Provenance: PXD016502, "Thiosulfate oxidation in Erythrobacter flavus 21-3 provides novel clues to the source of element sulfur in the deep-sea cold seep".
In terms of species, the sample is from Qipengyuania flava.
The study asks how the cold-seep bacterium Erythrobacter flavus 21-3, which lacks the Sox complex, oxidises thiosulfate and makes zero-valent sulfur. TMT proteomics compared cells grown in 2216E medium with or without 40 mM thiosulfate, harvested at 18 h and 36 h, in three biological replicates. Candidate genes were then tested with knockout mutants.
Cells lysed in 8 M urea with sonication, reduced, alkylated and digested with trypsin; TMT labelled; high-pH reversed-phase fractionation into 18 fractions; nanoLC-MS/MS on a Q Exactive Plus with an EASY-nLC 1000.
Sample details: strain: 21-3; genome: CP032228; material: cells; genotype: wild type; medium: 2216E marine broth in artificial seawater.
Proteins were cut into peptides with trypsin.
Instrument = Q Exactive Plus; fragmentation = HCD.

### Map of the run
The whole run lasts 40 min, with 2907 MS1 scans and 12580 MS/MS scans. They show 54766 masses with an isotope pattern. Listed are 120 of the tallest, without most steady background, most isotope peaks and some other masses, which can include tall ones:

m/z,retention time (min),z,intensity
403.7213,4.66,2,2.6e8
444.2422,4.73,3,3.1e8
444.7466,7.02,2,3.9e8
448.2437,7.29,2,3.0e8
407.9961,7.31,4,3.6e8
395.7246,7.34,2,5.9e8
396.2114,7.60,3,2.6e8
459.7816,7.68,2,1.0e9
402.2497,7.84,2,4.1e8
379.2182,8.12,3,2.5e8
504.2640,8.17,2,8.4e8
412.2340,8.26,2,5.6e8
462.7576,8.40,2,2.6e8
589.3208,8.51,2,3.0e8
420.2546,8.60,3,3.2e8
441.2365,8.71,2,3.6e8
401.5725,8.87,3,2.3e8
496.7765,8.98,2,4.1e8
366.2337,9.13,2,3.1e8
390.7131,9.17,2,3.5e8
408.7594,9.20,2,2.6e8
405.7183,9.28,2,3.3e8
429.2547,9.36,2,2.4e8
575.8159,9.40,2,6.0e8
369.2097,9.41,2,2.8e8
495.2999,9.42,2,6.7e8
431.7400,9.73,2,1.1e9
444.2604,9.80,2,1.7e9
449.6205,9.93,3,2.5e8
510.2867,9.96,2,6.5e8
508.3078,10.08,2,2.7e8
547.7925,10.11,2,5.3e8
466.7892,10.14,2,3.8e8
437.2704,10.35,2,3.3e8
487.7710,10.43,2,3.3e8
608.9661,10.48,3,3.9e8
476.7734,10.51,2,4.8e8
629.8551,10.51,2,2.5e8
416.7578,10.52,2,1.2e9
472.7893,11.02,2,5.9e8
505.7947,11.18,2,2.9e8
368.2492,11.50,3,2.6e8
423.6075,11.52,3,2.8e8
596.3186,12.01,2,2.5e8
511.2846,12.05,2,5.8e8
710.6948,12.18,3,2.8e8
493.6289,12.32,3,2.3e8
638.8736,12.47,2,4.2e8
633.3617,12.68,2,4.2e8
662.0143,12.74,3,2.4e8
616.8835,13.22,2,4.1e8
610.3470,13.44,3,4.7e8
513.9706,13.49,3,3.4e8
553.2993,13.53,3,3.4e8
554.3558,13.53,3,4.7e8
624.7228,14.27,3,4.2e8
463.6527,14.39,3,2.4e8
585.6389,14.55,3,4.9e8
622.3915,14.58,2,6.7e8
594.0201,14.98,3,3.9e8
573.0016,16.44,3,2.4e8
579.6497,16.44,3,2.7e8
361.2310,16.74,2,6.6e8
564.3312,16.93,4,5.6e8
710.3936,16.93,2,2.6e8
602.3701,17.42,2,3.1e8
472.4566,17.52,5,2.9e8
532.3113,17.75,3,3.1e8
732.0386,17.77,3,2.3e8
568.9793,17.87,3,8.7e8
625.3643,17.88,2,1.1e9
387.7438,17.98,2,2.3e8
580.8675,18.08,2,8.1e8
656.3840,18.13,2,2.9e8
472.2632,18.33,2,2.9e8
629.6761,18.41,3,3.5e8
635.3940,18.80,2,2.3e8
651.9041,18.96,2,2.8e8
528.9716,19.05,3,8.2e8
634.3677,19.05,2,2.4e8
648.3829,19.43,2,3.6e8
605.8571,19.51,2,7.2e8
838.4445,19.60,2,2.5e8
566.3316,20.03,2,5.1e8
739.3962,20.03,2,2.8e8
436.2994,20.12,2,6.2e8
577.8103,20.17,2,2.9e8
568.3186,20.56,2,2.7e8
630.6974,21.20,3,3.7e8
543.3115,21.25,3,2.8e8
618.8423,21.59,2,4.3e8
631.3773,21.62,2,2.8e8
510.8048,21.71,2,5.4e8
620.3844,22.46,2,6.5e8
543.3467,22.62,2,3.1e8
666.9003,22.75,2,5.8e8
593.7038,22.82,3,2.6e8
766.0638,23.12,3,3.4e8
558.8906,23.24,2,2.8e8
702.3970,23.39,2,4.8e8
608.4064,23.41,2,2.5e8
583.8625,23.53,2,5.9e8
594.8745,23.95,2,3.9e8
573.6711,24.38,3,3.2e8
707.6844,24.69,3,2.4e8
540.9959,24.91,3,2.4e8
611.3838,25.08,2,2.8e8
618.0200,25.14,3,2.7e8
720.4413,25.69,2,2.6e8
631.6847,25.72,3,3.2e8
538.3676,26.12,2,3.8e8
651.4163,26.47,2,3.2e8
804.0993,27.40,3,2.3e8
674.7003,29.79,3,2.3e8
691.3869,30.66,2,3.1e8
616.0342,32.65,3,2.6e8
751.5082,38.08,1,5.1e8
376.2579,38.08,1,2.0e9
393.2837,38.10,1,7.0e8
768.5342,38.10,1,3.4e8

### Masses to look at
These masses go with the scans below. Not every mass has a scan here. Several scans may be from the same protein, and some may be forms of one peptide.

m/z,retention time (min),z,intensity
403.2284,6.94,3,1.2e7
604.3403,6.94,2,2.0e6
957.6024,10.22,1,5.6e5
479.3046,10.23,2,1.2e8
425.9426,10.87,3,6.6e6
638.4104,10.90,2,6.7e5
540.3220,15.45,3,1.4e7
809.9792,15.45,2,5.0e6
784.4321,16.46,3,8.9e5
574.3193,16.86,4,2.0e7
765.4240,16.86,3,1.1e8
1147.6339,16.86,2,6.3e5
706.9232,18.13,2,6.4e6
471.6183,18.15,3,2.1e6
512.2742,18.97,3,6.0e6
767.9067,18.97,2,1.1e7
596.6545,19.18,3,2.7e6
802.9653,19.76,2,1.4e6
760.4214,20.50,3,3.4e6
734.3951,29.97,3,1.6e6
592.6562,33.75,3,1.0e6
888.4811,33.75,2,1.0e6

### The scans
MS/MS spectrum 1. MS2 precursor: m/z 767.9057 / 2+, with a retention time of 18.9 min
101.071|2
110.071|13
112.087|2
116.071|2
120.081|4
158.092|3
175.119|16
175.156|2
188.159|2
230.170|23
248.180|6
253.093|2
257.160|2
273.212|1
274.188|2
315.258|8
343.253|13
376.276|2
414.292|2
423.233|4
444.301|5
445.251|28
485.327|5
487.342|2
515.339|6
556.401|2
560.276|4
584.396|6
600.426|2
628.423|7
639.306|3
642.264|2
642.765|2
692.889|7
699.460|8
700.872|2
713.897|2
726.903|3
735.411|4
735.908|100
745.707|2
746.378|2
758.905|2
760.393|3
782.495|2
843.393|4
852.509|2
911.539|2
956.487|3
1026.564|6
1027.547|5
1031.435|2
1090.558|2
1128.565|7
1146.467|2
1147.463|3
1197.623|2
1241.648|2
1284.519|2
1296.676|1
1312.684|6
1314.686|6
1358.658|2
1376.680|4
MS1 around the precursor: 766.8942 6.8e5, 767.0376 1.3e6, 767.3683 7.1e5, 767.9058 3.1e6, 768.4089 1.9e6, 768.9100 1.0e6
Marked peaks: 735.908 = p-CH4SO 2+; 445.251 = y(4); 230.170 = whole tag; 175.119 = y(1); 343.253 = b(1); 315.258 = a(1); 699.460 = b(5); 628.423 = b(4); 1128.565 = y(11)-CH4SO; 515.339 = b(3); 1026.564 = b(8)-CH4SO; 444.301 = b(2); 560.276 = y(5); 843.393 = y(8)-CH4SO; 158.092 = y(1)-NH3; 758.905 = p-H2O 2+; 257.160 = y(2)-NH3; 1197.623 = b(10)-CH4SO; 1090.558 = b(8); 782.495 = b(6)-CH4SO; 600.426 = a(4); 911.539 = b(7)-CH4SO; 112.087 = immonium R-NH3; 487.342 = a(3); 274.188 = y(2)
Leading candidate: [TMT6plex]-LTALAM[Oxidation]EDGNVR
Estimated confidence: 0.99
Runners-up: n/a
Further peaks fit a co-eluting peptide: [TMT6plex]-IAAVM[Oxidation]QGVHDNYDTDTFR/3 at m/z 766.70, with 414.292 = b(2); 423.233 = y(3); 485.327 = b(3); 584.396 = b(4); 639.306 = y(5); 1031.435 = y(8); 1146.467 = y(9)

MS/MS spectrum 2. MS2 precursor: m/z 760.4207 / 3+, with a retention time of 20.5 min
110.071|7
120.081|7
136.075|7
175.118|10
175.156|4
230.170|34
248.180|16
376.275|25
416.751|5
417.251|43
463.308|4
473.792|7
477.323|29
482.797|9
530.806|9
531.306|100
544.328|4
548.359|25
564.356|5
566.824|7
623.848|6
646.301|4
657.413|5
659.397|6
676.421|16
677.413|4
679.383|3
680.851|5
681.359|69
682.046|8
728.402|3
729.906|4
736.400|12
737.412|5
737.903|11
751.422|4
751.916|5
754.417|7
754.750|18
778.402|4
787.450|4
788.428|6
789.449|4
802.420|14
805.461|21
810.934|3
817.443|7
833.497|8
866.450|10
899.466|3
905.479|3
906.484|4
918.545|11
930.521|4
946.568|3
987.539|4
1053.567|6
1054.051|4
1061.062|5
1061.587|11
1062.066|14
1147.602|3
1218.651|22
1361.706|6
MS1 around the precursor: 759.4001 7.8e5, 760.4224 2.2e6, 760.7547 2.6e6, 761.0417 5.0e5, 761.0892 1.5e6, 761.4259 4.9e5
Marked peaks: 531.306 = b(5) 2+; 681.359 = b(8) 2+; 417.251 = b(3) 2+; 230.170 = whole tag; 477.323 = y(2); 548.359 = y(3); 376.275 = y(1); 1218.651 = y(9); 805.461 = y(5); 754.750 = p-NH3 3+; 676.421 = y(4); 802.420 = b(10) 2+; 737.903 = b(9) 2+; 918.545 = y(6); 866.450 = b(11) 2+; 833.497 = b(3); 473.792 = b(4) 2+; 566.824 = b(6) 2+; 754.417 = p-H2O 3+; 623.848 = b(7) 2+; 788.428 = y(5)-NH3; 1361.706 = b(8); 659.397 = y(4)-NH3; 787.450 = y(5)-H2O; 946.568 = b(4); 1147.602 = y(8)
Leading candidate: [TMT6plex]-MK[TMT6plex]DLN[Deamidated]ANDIEQATK[TMT6plex]
Estimated confidence: 0.99
Runners-up: n/a

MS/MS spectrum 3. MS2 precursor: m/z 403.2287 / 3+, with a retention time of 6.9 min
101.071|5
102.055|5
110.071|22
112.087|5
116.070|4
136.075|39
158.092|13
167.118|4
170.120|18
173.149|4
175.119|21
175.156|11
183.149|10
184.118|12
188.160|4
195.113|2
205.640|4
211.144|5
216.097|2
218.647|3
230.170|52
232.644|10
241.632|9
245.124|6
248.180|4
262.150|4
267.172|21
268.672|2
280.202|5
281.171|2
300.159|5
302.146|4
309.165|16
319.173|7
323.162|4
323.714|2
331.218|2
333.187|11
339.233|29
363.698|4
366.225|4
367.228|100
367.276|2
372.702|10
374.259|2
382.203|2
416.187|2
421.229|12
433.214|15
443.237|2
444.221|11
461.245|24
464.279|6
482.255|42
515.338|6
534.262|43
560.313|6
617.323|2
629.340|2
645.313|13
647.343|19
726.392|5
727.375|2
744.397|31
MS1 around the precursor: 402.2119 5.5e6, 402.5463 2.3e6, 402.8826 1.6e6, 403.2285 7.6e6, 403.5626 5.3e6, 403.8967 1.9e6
Marked peaks: 367.228 = b(1); 230.170 = whole tag; 534.262 = y(5); 744.397 = y(7); 339.233 = a(1); 110.071 = immonium H; 175.119 = y(1); 647.343 = y(6); 433.214 = y(4); 158.092 = y(1)-NH3; 421.229 = y(8) 2+; 184.118 = b(1) 2+; 232.644 = b(2) 2+; 183.149 = int. PL-CO; 372.702 = y(7) 2+; 319.173 = y(3); 464.279 = b(2); 112.087 = immonium R-NH3; 211.144 = int. PL; 726.392 = y(7)-H2O; 302.146 = y(3)-NH3; 363.698 = y(7)-H2O 2+; 167.118 = int. PP-CO; 416.187 = y(4)-NH3; 216.097 = int. TN; 281.171 = b(3) 2+; 195.113 = int. PP; 629.340 = y(6)-H2O; 727.375 = y(7)-NH3
Leading candidate: [TMT6plex]-HPPLTNSGR
Estimated confidence: 0.95
Runners-up: n/a

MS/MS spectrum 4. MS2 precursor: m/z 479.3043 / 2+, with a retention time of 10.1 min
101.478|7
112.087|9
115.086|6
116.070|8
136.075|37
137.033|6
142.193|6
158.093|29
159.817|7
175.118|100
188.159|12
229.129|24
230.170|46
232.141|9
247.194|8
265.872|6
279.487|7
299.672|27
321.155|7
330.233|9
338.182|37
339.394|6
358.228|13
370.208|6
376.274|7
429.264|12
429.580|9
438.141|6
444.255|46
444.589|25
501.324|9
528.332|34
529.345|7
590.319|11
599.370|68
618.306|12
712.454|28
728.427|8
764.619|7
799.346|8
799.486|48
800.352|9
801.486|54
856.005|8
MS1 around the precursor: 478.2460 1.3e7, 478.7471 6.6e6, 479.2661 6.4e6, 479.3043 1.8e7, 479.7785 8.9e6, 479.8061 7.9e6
Marked peaks: 175.118 = y(1); 599.370 = b(4); 230.170 = whole tag; 528.332 = b(3); 158.093 = y(1)-NH3; 712.454 = b(5); 229.129 = y(2)-NH3; 358.228 = b(1); 429.264 = b(2); 112.087 = immonium R-NH3; 330.233 = a(1); 529.345 = y(5)
Leading candidate: [TMT6plex]-QAVAIAR
Estimated confidence: 0.98
Runners-up: n/a

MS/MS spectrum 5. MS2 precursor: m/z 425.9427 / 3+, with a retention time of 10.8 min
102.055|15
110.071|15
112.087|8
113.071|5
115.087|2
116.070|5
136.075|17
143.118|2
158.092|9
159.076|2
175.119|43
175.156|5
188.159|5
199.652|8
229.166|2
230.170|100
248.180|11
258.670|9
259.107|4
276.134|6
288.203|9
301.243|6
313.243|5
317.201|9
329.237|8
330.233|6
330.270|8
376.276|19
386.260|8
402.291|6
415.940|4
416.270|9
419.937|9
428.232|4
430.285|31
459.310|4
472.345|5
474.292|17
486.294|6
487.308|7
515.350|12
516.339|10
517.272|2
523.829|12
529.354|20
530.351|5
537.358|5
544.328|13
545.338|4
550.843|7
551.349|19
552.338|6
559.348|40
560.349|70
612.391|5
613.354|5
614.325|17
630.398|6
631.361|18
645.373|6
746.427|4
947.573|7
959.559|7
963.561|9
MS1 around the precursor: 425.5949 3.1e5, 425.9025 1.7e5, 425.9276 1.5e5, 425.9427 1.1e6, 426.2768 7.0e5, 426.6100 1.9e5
Marked peaks: 230.170 = whole tag; 175.119 = y(1); 551.349 = b(7) 2+; 631.361 = b(5); 474.292 = y(7) 2+; 544.328 = b(4); 515.350 = y(2)-NH3; 419.937 = p-H2O 3+; 416.270 = b(2); 158.092 = y(1)-NH3; 112.087 = immonium R-NH3; 329.237 = b(1); 947.573 = y(7); 487.308 = b(3); 301.243 = a(1); 613.354 = b(5)-H2O; 459.310 = a(3)
Leading candidate: [TMT6plex]-VSAGSIK[TMT6plex]R
Estimated confidence: 0.98
Runners-up: n/a

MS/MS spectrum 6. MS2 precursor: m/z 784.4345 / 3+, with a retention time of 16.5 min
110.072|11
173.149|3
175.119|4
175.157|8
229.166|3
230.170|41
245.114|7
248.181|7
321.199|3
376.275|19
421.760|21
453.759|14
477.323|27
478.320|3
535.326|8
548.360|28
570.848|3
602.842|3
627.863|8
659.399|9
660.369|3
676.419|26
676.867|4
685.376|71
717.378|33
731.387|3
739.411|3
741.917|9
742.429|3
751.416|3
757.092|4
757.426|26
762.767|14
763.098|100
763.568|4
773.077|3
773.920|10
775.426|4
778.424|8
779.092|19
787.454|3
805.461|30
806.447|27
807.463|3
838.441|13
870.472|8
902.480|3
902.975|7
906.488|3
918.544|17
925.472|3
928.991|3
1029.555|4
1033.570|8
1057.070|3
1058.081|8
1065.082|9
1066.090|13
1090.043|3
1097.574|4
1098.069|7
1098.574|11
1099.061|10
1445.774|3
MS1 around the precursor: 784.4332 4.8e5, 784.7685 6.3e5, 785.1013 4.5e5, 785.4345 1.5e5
Relative to scan 2, this peptide measures about 72.04 Da heavier. Recurring here: that scan's y(1), y(2), y(3), y(4), y(5) and y(6). Moved by the same mass, divided by the ion's charge: that scan's b(6) 2+ to 602.842, b(8) 2+ to 717.378, b(9) 2+ to 773.920, b(10) 2+ to 838.441.
Marked peaks: 763.098 = p-CH4SO 3+; 230.170 = whole tag; 717.378 = b(8) 2+; 805.461 = y(5); 548.360 = y(3); 477.323 = y(2); 676.419 = y(4); 376.275 = y(1); 918.544 = y(6); 453.759 = b(3) 2+; 838.441 = b(10) 2+; 773.920 = b(9) 2+; 659.399 = y(4)-NH3; 778.424 = p-H2O 3+; 1033.570 = y(7); 787.454 = y(5)-H2O; 928.991 = b(12)-H2O 2+; 602.842 = b(6) 2+; 1445.774 = y(11)
Leading candidate: [TMT6plex]-M[Oxidation]K[TMT6plex]D[Carbamidomethyl]LNANDIEQATK[TMT6plex]
Estimated confidence: 0.75
Runners-up: another sequence or form (prob. 0.25)

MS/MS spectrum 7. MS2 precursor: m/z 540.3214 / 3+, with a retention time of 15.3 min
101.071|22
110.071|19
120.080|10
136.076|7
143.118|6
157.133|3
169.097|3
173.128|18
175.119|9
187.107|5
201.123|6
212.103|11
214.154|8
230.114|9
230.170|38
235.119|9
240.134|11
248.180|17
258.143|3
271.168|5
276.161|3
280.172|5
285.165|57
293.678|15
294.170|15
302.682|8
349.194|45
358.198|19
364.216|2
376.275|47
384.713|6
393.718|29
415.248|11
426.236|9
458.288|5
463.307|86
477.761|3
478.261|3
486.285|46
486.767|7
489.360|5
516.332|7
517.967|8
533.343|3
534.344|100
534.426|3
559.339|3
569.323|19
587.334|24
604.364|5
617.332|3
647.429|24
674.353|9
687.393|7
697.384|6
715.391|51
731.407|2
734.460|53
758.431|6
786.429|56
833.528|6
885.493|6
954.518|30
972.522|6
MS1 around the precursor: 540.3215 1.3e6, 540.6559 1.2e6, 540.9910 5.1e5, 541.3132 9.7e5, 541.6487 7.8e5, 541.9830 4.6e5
Marked peaks: 534.344 = y(3); 463.307 = y(2); 786.429 = b(7); 734.460 = y(5); 715.391 = b(6); 376.275 = y(1); 486.285 = b(4); 230.170 = whole tag; 954.518 = b(9)-H2O; 647.429 = y(4); 587.334 = b(5); 101.071 = immonium Q; 569.323 = b(5)-H2O; 173.128 = int. SI-CO; 212.103 = int. TQ-H2O; 415.248 = b(3); 240.134 = int. AVS-H2O; 230.114 = int. TQ; 516.332 = y(3)-H2O; 687.393 = a(6); 972.522 = b(9); 201.123 = int. SI; 885.493 = b(8); 833.528 = y(6); 697.384 = b(6)-H2O; 758.431 = a(7); 458.288 = a(4); 187.107 = int. VS; 169.097 = int. VS-H2O; 258.143 = int. AVS; 559.339 = a(5)
Leading candidate: [TMT6plex]-GAGATQAVSIASK[TMT6plex]
Estimated confidence: 0.99
Runners-up: n/a

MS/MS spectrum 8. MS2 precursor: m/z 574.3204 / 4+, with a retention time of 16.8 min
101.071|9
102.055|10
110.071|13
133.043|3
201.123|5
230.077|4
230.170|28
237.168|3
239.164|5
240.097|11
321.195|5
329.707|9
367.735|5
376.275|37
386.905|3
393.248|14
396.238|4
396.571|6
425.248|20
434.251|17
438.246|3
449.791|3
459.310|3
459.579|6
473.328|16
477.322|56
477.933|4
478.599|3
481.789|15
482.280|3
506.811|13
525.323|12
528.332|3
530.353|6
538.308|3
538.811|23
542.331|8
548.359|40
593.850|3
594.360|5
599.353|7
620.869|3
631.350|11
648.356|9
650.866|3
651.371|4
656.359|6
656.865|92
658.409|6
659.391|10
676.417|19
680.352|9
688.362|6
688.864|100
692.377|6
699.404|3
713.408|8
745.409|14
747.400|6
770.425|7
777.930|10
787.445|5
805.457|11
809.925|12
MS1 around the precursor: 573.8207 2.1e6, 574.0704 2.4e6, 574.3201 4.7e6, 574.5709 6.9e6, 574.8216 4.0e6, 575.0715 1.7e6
Compared with scan 2, this peptide measures about 15.01 Da heavier. The peaks in common include that scan's y(1), y(2), y(3), y(4) and y(5). Shifted by that mass, divided by the ion's charge: that scan's b(5) 2+ to 538.811, b(7) 2+ to 631.350, b(8) 2+ to 688.864, b(9) 2+ to 745.409, b(10) 2+ to 809.925.
Marked peaks: 688.864 = b(8) 2+; 477.322 = y(2); 548.359 = y(3); 376.275 = y(1); 230.170 = whole tag; 538.811 = b(5) 2+; 425.248 = b(3) 2+; 676.417 = y(4); 481.789 = b(4) 2+; 745.409 = b(9) 2+; 809.925 = b(10) 2+; 805.457 = y(5); 631.350 = b(7) 2+; 102.055 = immonium E; 659.391 = y(4)-NH3; 101.071 = immonium Q; 680.352 = b(8)-NH3 2+; 329.707 = y(4)-H2O 2+; 658.409 = y(4)-H2O; 530.353 = y(3)-H2O; 787.445 = y(5)-H2O; 239.164 = y(2) 2+; 367.735 = b(2) 2+; 230.077 = int. ND; 459.310 = y(2)-H2O
Leading candidate: [TMT6plex]-M[Oxidation]K[TMT6plex]DLNANDIEQATK[TMT6plex]
Estimated confidence: 0.99
Runners-up: n/a

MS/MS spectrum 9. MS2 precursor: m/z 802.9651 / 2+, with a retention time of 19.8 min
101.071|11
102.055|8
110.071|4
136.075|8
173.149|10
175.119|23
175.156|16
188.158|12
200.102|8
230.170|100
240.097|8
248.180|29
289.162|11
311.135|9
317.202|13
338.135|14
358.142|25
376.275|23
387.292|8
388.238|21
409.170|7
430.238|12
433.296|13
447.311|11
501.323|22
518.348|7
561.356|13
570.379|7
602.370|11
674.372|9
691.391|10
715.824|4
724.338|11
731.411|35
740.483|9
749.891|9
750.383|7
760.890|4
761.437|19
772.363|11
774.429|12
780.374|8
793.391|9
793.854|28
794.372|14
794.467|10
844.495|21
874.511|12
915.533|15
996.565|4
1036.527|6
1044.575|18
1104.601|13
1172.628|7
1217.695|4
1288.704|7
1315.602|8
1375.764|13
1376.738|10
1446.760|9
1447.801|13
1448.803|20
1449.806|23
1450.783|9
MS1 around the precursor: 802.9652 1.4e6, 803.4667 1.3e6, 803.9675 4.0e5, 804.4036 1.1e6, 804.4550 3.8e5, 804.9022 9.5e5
Marked peaks: no ion series assigned
Leading candidate: no reliable match

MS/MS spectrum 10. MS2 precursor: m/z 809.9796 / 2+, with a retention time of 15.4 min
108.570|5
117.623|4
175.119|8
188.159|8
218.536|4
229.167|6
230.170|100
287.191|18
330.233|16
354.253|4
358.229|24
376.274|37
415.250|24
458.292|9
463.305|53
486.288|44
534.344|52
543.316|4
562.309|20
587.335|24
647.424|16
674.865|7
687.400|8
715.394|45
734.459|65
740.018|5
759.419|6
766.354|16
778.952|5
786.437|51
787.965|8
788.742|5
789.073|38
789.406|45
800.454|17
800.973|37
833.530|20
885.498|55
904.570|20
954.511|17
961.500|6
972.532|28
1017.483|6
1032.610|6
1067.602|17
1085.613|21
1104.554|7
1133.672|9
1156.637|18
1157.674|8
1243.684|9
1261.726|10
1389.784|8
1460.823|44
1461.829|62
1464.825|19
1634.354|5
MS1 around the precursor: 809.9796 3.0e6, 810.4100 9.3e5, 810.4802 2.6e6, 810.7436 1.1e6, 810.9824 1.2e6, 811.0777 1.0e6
The same neutral mass as scan 7, at another charge and at about the same time. Shared peaks include that scan's b(8), b(9), y(1), y(2), y(3), y(4), y(5) and y(6).
Marked peaks: 230.170 = whole tag; 734.459 = y(5); 885.498 = b(8); 463.305 = y(2); 534.344 = y(3); 786.437 = b(7); 715.394 = b(6); 486.288 = b(4); 800.973 = p-H2O 2+; 376.274 = y(1); 972.532 = b(9); 415.250 = b(3); 358.229 = b(2); 587.335 = b(5); 1085.613 = b(10); 833.530 = y(6); 904.570 = y(7); 287.191 = b(1); 954.511 = b(9)-H2O; 1067.602 = b(10)-H2O; 330.233 = a(2); 647.424 = y(4); 1261.726 = y(11); 1243.684 = b(12); 458.292 = a(4); 1133.672 = y(9); 687.400 = a(6)
Leading candidate: [TMT6plex]-GAGATQAVSIASK[TMT6plex]
Estimated confidence: 0.99
Runners-up: n/a

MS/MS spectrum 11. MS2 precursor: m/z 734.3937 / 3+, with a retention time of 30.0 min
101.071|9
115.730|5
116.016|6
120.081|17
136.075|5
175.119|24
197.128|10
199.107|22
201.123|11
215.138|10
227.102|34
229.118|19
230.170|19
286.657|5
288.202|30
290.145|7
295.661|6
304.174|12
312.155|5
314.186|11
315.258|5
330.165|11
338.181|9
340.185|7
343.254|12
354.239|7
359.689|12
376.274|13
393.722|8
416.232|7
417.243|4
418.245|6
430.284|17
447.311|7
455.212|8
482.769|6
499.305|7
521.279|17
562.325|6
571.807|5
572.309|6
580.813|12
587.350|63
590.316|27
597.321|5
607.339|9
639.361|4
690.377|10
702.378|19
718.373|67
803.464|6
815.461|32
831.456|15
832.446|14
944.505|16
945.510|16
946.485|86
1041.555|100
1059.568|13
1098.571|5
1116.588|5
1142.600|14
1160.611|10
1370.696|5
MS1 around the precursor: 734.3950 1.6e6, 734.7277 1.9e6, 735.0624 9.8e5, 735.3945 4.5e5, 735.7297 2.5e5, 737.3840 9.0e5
Marked peaks: 1041.555 = y(9); 946.485 = b(6); 718.373 = b(4); 587.350 = y(5); 227.102 = int. PE; 815.461 = y(7); 288.202 = y(2); 590.316 = b(3); 175.119 = y(1); 199.107 = int. TP; 229.118 = int. ID; 702.378 = y(6); 230.170 = whole tag; 430.284 = b(2); 521.279 = y(9) 2+; 945.510 = y(8) iso1; 944.505 = y(8); 831.456 = b(5); 1142.600 = y(10); 1059.568 = b(7); 343.254 = b(1); 330.165 = int. DLT; 201.123 = int. ID-CO; 1160.611 = b(8); 215.138 = int. LT; 197.128 = int. LT-H2O; 690.377 = a(4); 101.071 = immonium Q; 455.212 = int. PELD; 340.185 = int. PEL; 562.325 = a(3); 572.309 = b(3)-H2O; 803.464 = a(5); 571.807 = y(10) 2+; 312.155 = int. DLT-H2O; 315.258 = a(1); 1370.696 = y(12); 417.243 = y(3)
Leading candidate: [TMT6plex]-LSC[Carbamidomethyl]QIDLTPELDGLEIR
Estimated confidence: 0.99
Runners-up: n/a

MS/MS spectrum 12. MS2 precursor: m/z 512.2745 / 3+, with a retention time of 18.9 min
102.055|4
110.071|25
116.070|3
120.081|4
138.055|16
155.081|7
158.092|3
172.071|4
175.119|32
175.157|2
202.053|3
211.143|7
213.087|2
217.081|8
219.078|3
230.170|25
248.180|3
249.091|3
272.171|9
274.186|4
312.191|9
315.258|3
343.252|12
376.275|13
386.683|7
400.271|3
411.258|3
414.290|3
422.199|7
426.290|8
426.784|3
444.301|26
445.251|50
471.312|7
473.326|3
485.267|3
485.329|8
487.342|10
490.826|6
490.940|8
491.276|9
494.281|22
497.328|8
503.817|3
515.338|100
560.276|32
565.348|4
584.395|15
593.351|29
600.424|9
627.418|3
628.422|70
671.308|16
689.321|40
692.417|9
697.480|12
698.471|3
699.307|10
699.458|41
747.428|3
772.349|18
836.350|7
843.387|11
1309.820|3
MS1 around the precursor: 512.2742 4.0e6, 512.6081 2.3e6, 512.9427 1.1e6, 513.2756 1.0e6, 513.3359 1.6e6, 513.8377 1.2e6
The same neutral mass as scan 1, at another charge and at about the same time. Recurring here: scan 1's b(2), b(3), b(4), b(5), y(1), y(2), y(4) and y(5).
Marked peaks: 515.338 = b(3); 628.422 = b(4); 445.251 = y(4); 699.458 = b(5); 689.321 = y(6); 175.119 = y(1); 560.276 = y(5); 444.301 = b(2); 230.170 = whole tag; 671.308 = y(6)-H2O; 343.252 = b(1); 843.387 = y(8)-CH4SO; 487.342 = a(3); 491.276 = p-CH4SO 3+ iso1; 600.424 = a(4); 497.328 = b(3)-H2O; 426.290 = b(2)-H2O; 490.940 = p-CH4SO 3+; 836.350 = y(7); 172.071 = int. GN; 102.055 = immonium E; 274.186 = y(2); 315.258 = a(1); 158.092 = y(1)-NH3; 219.078 = int. AM[Oxidation]
Leading candidate: [TMT6plex]-LTALAM[Oxidation]EDGNVR
Estimated confidence: 0.99
Runners-up: n/a

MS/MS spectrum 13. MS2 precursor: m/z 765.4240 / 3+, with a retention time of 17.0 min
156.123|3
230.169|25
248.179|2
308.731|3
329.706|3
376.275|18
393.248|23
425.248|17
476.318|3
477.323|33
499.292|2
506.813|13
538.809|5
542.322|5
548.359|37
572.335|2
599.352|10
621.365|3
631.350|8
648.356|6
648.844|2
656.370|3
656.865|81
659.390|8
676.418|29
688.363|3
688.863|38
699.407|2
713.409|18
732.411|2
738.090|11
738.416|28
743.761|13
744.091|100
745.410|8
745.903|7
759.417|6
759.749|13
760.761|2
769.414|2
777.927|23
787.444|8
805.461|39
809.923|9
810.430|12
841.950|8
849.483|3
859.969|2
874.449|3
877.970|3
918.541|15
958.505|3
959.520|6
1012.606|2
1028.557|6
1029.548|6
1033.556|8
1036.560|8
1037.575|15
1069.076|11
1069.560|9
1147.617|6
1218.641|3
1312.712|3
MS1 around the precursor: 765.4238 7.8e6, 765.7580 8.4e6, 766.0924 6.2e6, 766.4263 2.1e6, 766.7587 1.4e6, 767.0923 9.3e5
The same neutral mass as scan 8, in a different charge state and at about the same time. Shared peaks include scan 8's b(8) 2+, b(9) 2+, b(10) 2+, y(1), y(2), y(3), y(4) and y(5).
Marked peaks: 744.091 = p-CH4SO 3+; 805.461 = y(5); 688.863 = b(8) 2+; 548.359 = y(3); 477.323 = y(2); 676.418 = y(4); 230.169 = whole tag; 376.275 = y(1); 425.248 = b(3) 2+; 918.541 = y(6); 759.749 = p-NH3 3+; 810.430 = b(10) 2+ iso1; 809.923 = b(10) 2+; 1033.556 = y(7); 745.410 = b(9) 2+; 659.390 = y(4)-NH3; 631.350 = b(7) 2+; 787.444 = y(5)-H2O; 759.417 = p-H2O 3+; 959.520 = y(13) 2+; 1147.617 = y(8); 538.809 = b(5) 2+; 1218.641 = y(9); 849.483 = b(3); 329.706 = y(4)-H2O 2+; 1312.712 = b(8)-CH4SO
Leading candidate: [TMT6plex]-M[Oxidation]K[TMT6plex]DLNANDIEQATK[TMT6plex]
Estimated confidence: 0.99
Runners-up: n/a

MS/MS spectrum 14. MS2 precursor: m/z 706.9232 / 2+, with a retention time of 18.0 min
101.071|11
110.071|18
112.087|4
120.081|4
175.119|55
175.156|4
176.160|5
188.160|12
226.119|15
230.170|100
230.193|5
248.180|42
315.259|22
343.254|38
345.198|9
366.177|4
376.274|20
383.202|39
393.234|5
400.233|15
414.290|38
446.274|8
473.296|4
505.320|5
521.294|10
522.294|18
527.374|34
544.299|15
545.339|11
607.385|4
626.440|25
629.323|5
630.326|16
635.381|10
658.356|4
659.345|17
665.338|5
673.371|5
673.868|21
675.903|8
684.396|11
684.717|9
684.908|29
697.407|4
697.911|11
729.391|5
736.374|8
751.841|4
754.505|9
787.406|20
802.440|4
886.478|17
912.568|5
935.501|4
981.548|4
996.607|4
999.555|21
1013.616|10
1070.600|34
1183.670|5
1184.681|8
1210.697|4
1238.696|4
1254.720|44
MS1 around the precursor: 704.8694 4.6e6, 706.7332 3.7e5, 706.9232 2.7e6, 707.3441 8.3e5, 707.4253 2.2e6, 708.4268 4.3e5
Marked peaks: 230.170 = whole tag; 175.119 = y(1); 383.202 = y(3)-NH3; 343.254 = b(1); 414.290 = b(2); 1070.600 = y(10); 527.374 = b(3); 626.440 = b(4); 315.259 = a(1); 999.555 = y(9); 787.406 = y(7); 886.478 = y(8); 659.345 = y(6); 400.233 = y(3); 226.119 = int. PQ; 101.071 = immonium Q; 697.911 = p-H2O 2+; 1013.616 = b(8); 754.505 = b(5); 912.568 = b(7); 981.548 = y(9)-H2O; 112.087 = immonium R-NH3
Leading candidate: [TMT6plex]-LALVQGTTPQR
Estimated confidence: 0.99
Runners-up: n/a

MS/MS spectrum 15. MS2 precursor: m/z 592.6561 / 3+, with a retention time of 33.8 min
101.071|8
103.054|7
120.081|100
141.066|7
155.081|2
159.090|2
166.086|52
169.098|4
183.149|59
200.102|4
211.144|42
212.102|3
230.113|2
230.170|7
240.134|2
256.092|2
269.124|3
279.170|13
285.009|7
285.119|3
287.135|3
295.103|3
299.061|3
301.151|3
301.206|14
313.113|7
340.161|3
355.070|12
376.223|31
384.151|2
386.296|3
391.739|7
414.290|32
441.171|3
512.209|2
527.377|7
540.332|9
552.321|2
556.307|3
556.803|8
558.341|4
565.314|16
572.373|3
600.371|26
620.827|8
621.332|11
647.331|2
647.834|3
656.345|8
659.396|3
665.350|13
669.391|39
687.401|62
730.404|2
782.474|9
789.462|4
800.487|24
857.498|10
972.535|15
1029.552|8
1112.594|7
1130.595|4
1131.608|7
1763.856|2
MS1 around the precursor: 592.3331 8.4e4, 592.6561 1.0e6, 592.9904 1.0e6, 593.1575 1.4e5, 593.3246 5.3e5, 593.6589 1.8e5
Marked peaks: 120.081 = immonium F; 687.401 = b(4); 183.149 = int. PL-CO; 166.086 = y(1); 211.144 = int. PL; 669.391 = b(4)-H2O; 414.290 = b(2); 376.223 = y(3); 600.371 = b(3); 800.487 = b(5); 972.535 = b(7); 301.206 = b(1); 279.170 = y(2); 857.498 = b(6); 782.474 = b(5)-H2O; 1029.552 = b(8); 101.071 = immonium Q; 1112.594 = b(9)-H2O; 230.170 = whole tag; 169.098 = int. AP; 200.102 = int. QA; 1130.595 = b(9); 269.124 = int. GTQ-H2O; 212.102 = int. TQ-H2O; 301.151 = int. TQA; 386.296 = a(2); 572.373 = a(3); 287.135 = int. GTQ; 159.090 = immonium W; 230.113 = int. TQ; 240.134 = int. AAP
Leading candidate: [TMT6plex]-ALWSLGDGTQAAPLF
Estimated confidence: 0.99
Runners-up: n/a

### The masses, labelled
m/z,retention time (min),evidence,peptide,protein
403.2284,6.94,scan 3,[TMT6plex]-HPPLTNSGR,Lytic transglycosylase (A0A3T1CJV3)
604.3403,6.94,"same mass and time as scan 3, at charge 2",[TMT6plex]-HPPLTNSGR,Lytic transglycosylase (A0A3T1CJV3)
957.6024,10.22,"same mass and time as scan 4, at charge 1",[TMT6plex]-QAVAIAR,DsbA family protein (A0A5P6N7U3)
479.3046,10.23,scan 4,[TMT6plex]-QAVAIAR,DsbA family protein (A0A5P6N7U3)
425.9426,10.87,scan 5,[TMT6plex]-VSAGSIK[TMT6plex]R,rplK
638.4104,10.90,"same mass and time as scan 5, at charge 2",[TMT6plex]-VSAGSIK[TMT6plex]R,rplK
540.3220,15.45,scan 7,[TMT6plex]-GAGATQAVSIASK[TMT6plex],Lytic transglycosylase (A0A3T1CJV3)
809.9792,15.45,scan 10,[TMT6plex]-GAGATQAVSIASK[TMT6plex],Lytic transglycosylase (A0A3T1CJV3)
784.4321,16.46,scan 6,[TMT6plex]-M[Oxidation]K[TMT6plex]D[Carbamidomethyl]LNANDIEQATK[TMT6plex] (uncertain),"rplK, if the peptide is right"
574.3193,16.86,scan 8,[TMT6plex]-M[Oxidation]K[TMT6plex]DLNANDIEQATK[TMT6plex],rplK
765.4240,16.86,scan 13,[TMT6plex]-M[Oxidation]K[TMT6plex]DLNANDIEQATK[TMT6plex],rplK
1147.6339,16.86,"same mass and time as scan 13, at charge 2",[TMT6plex]-M[Oxidation]K[TMT6plex]DLNANDIEQATK[TMT6plex],rplK
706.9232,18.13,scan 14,[TMT6plex]-LALVQGTTPQR,Lytic transglycosylase (A0A3T1CJV3)
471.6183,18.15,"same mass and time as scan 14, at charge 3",[TMT6plex]-LALVQGTTPQR,Lytic transglycosylase (A0A3T1CJV3)
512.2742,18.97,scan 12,[TMT6plex]-LTALAM[Oxidation]EDGNVR,DsbA family protein (A0A5P6N7U3)
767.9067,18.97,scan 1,[TMT6plex]-LTALAM[Oxidation]EDGNVR,DsbA family protein (A0A5P6N7U3)
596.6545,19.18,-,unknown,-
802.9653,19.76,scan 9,unknown,-
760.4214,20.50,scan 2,[TMT6plex]-MK[TMT6plex]DLN[Deamidated]ANDIEQATK[TMT6plex],rplK
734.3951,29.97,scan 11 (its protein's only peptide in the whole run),[TMT6plex]-LSC[Carbamidomethyl]QIDLTPELDGLEIR,Ferredoxin (A0A3T1CHD5) (rests on one peptide)
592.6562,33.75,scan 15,[TMT6plex]-ALWSLGDGTQAAPLF,Lytic transglycosylase (A0A3T1CJV3)
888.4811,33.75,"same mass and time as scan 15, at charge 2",[TMT6plex]-ALWSLGDGTQAAPLF,Lytic transglycosylase (A0A3T1CJV3)

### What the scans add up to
- Scans 1, 4 and 12: 2 peptides of DsbA family protein (D0Y83_01450, A0A5P6N7U3, Qipengyuania flava). These scans cover residues 82-93 and 206-212 of its 223 residues.
- Scans 2, 5, 8 and 13: 2 peptides of Large ribosomal subunit protein uL11 (rplK, A0A222EWB4, Qipengyuania flava). These scans cover residues 96-103 and 114-127 of its 143 residues. Scan 6 may belong here too.
- Scans 3, 7, 10, 14 and 15: 4 peptides of Lytic transglycosylase (EKJ_20500, A0A3T1CJV3, Qipengyuania flava). These scans cover residues 106-114, 198-208, 270-282 and 315-329 of its 647 residues.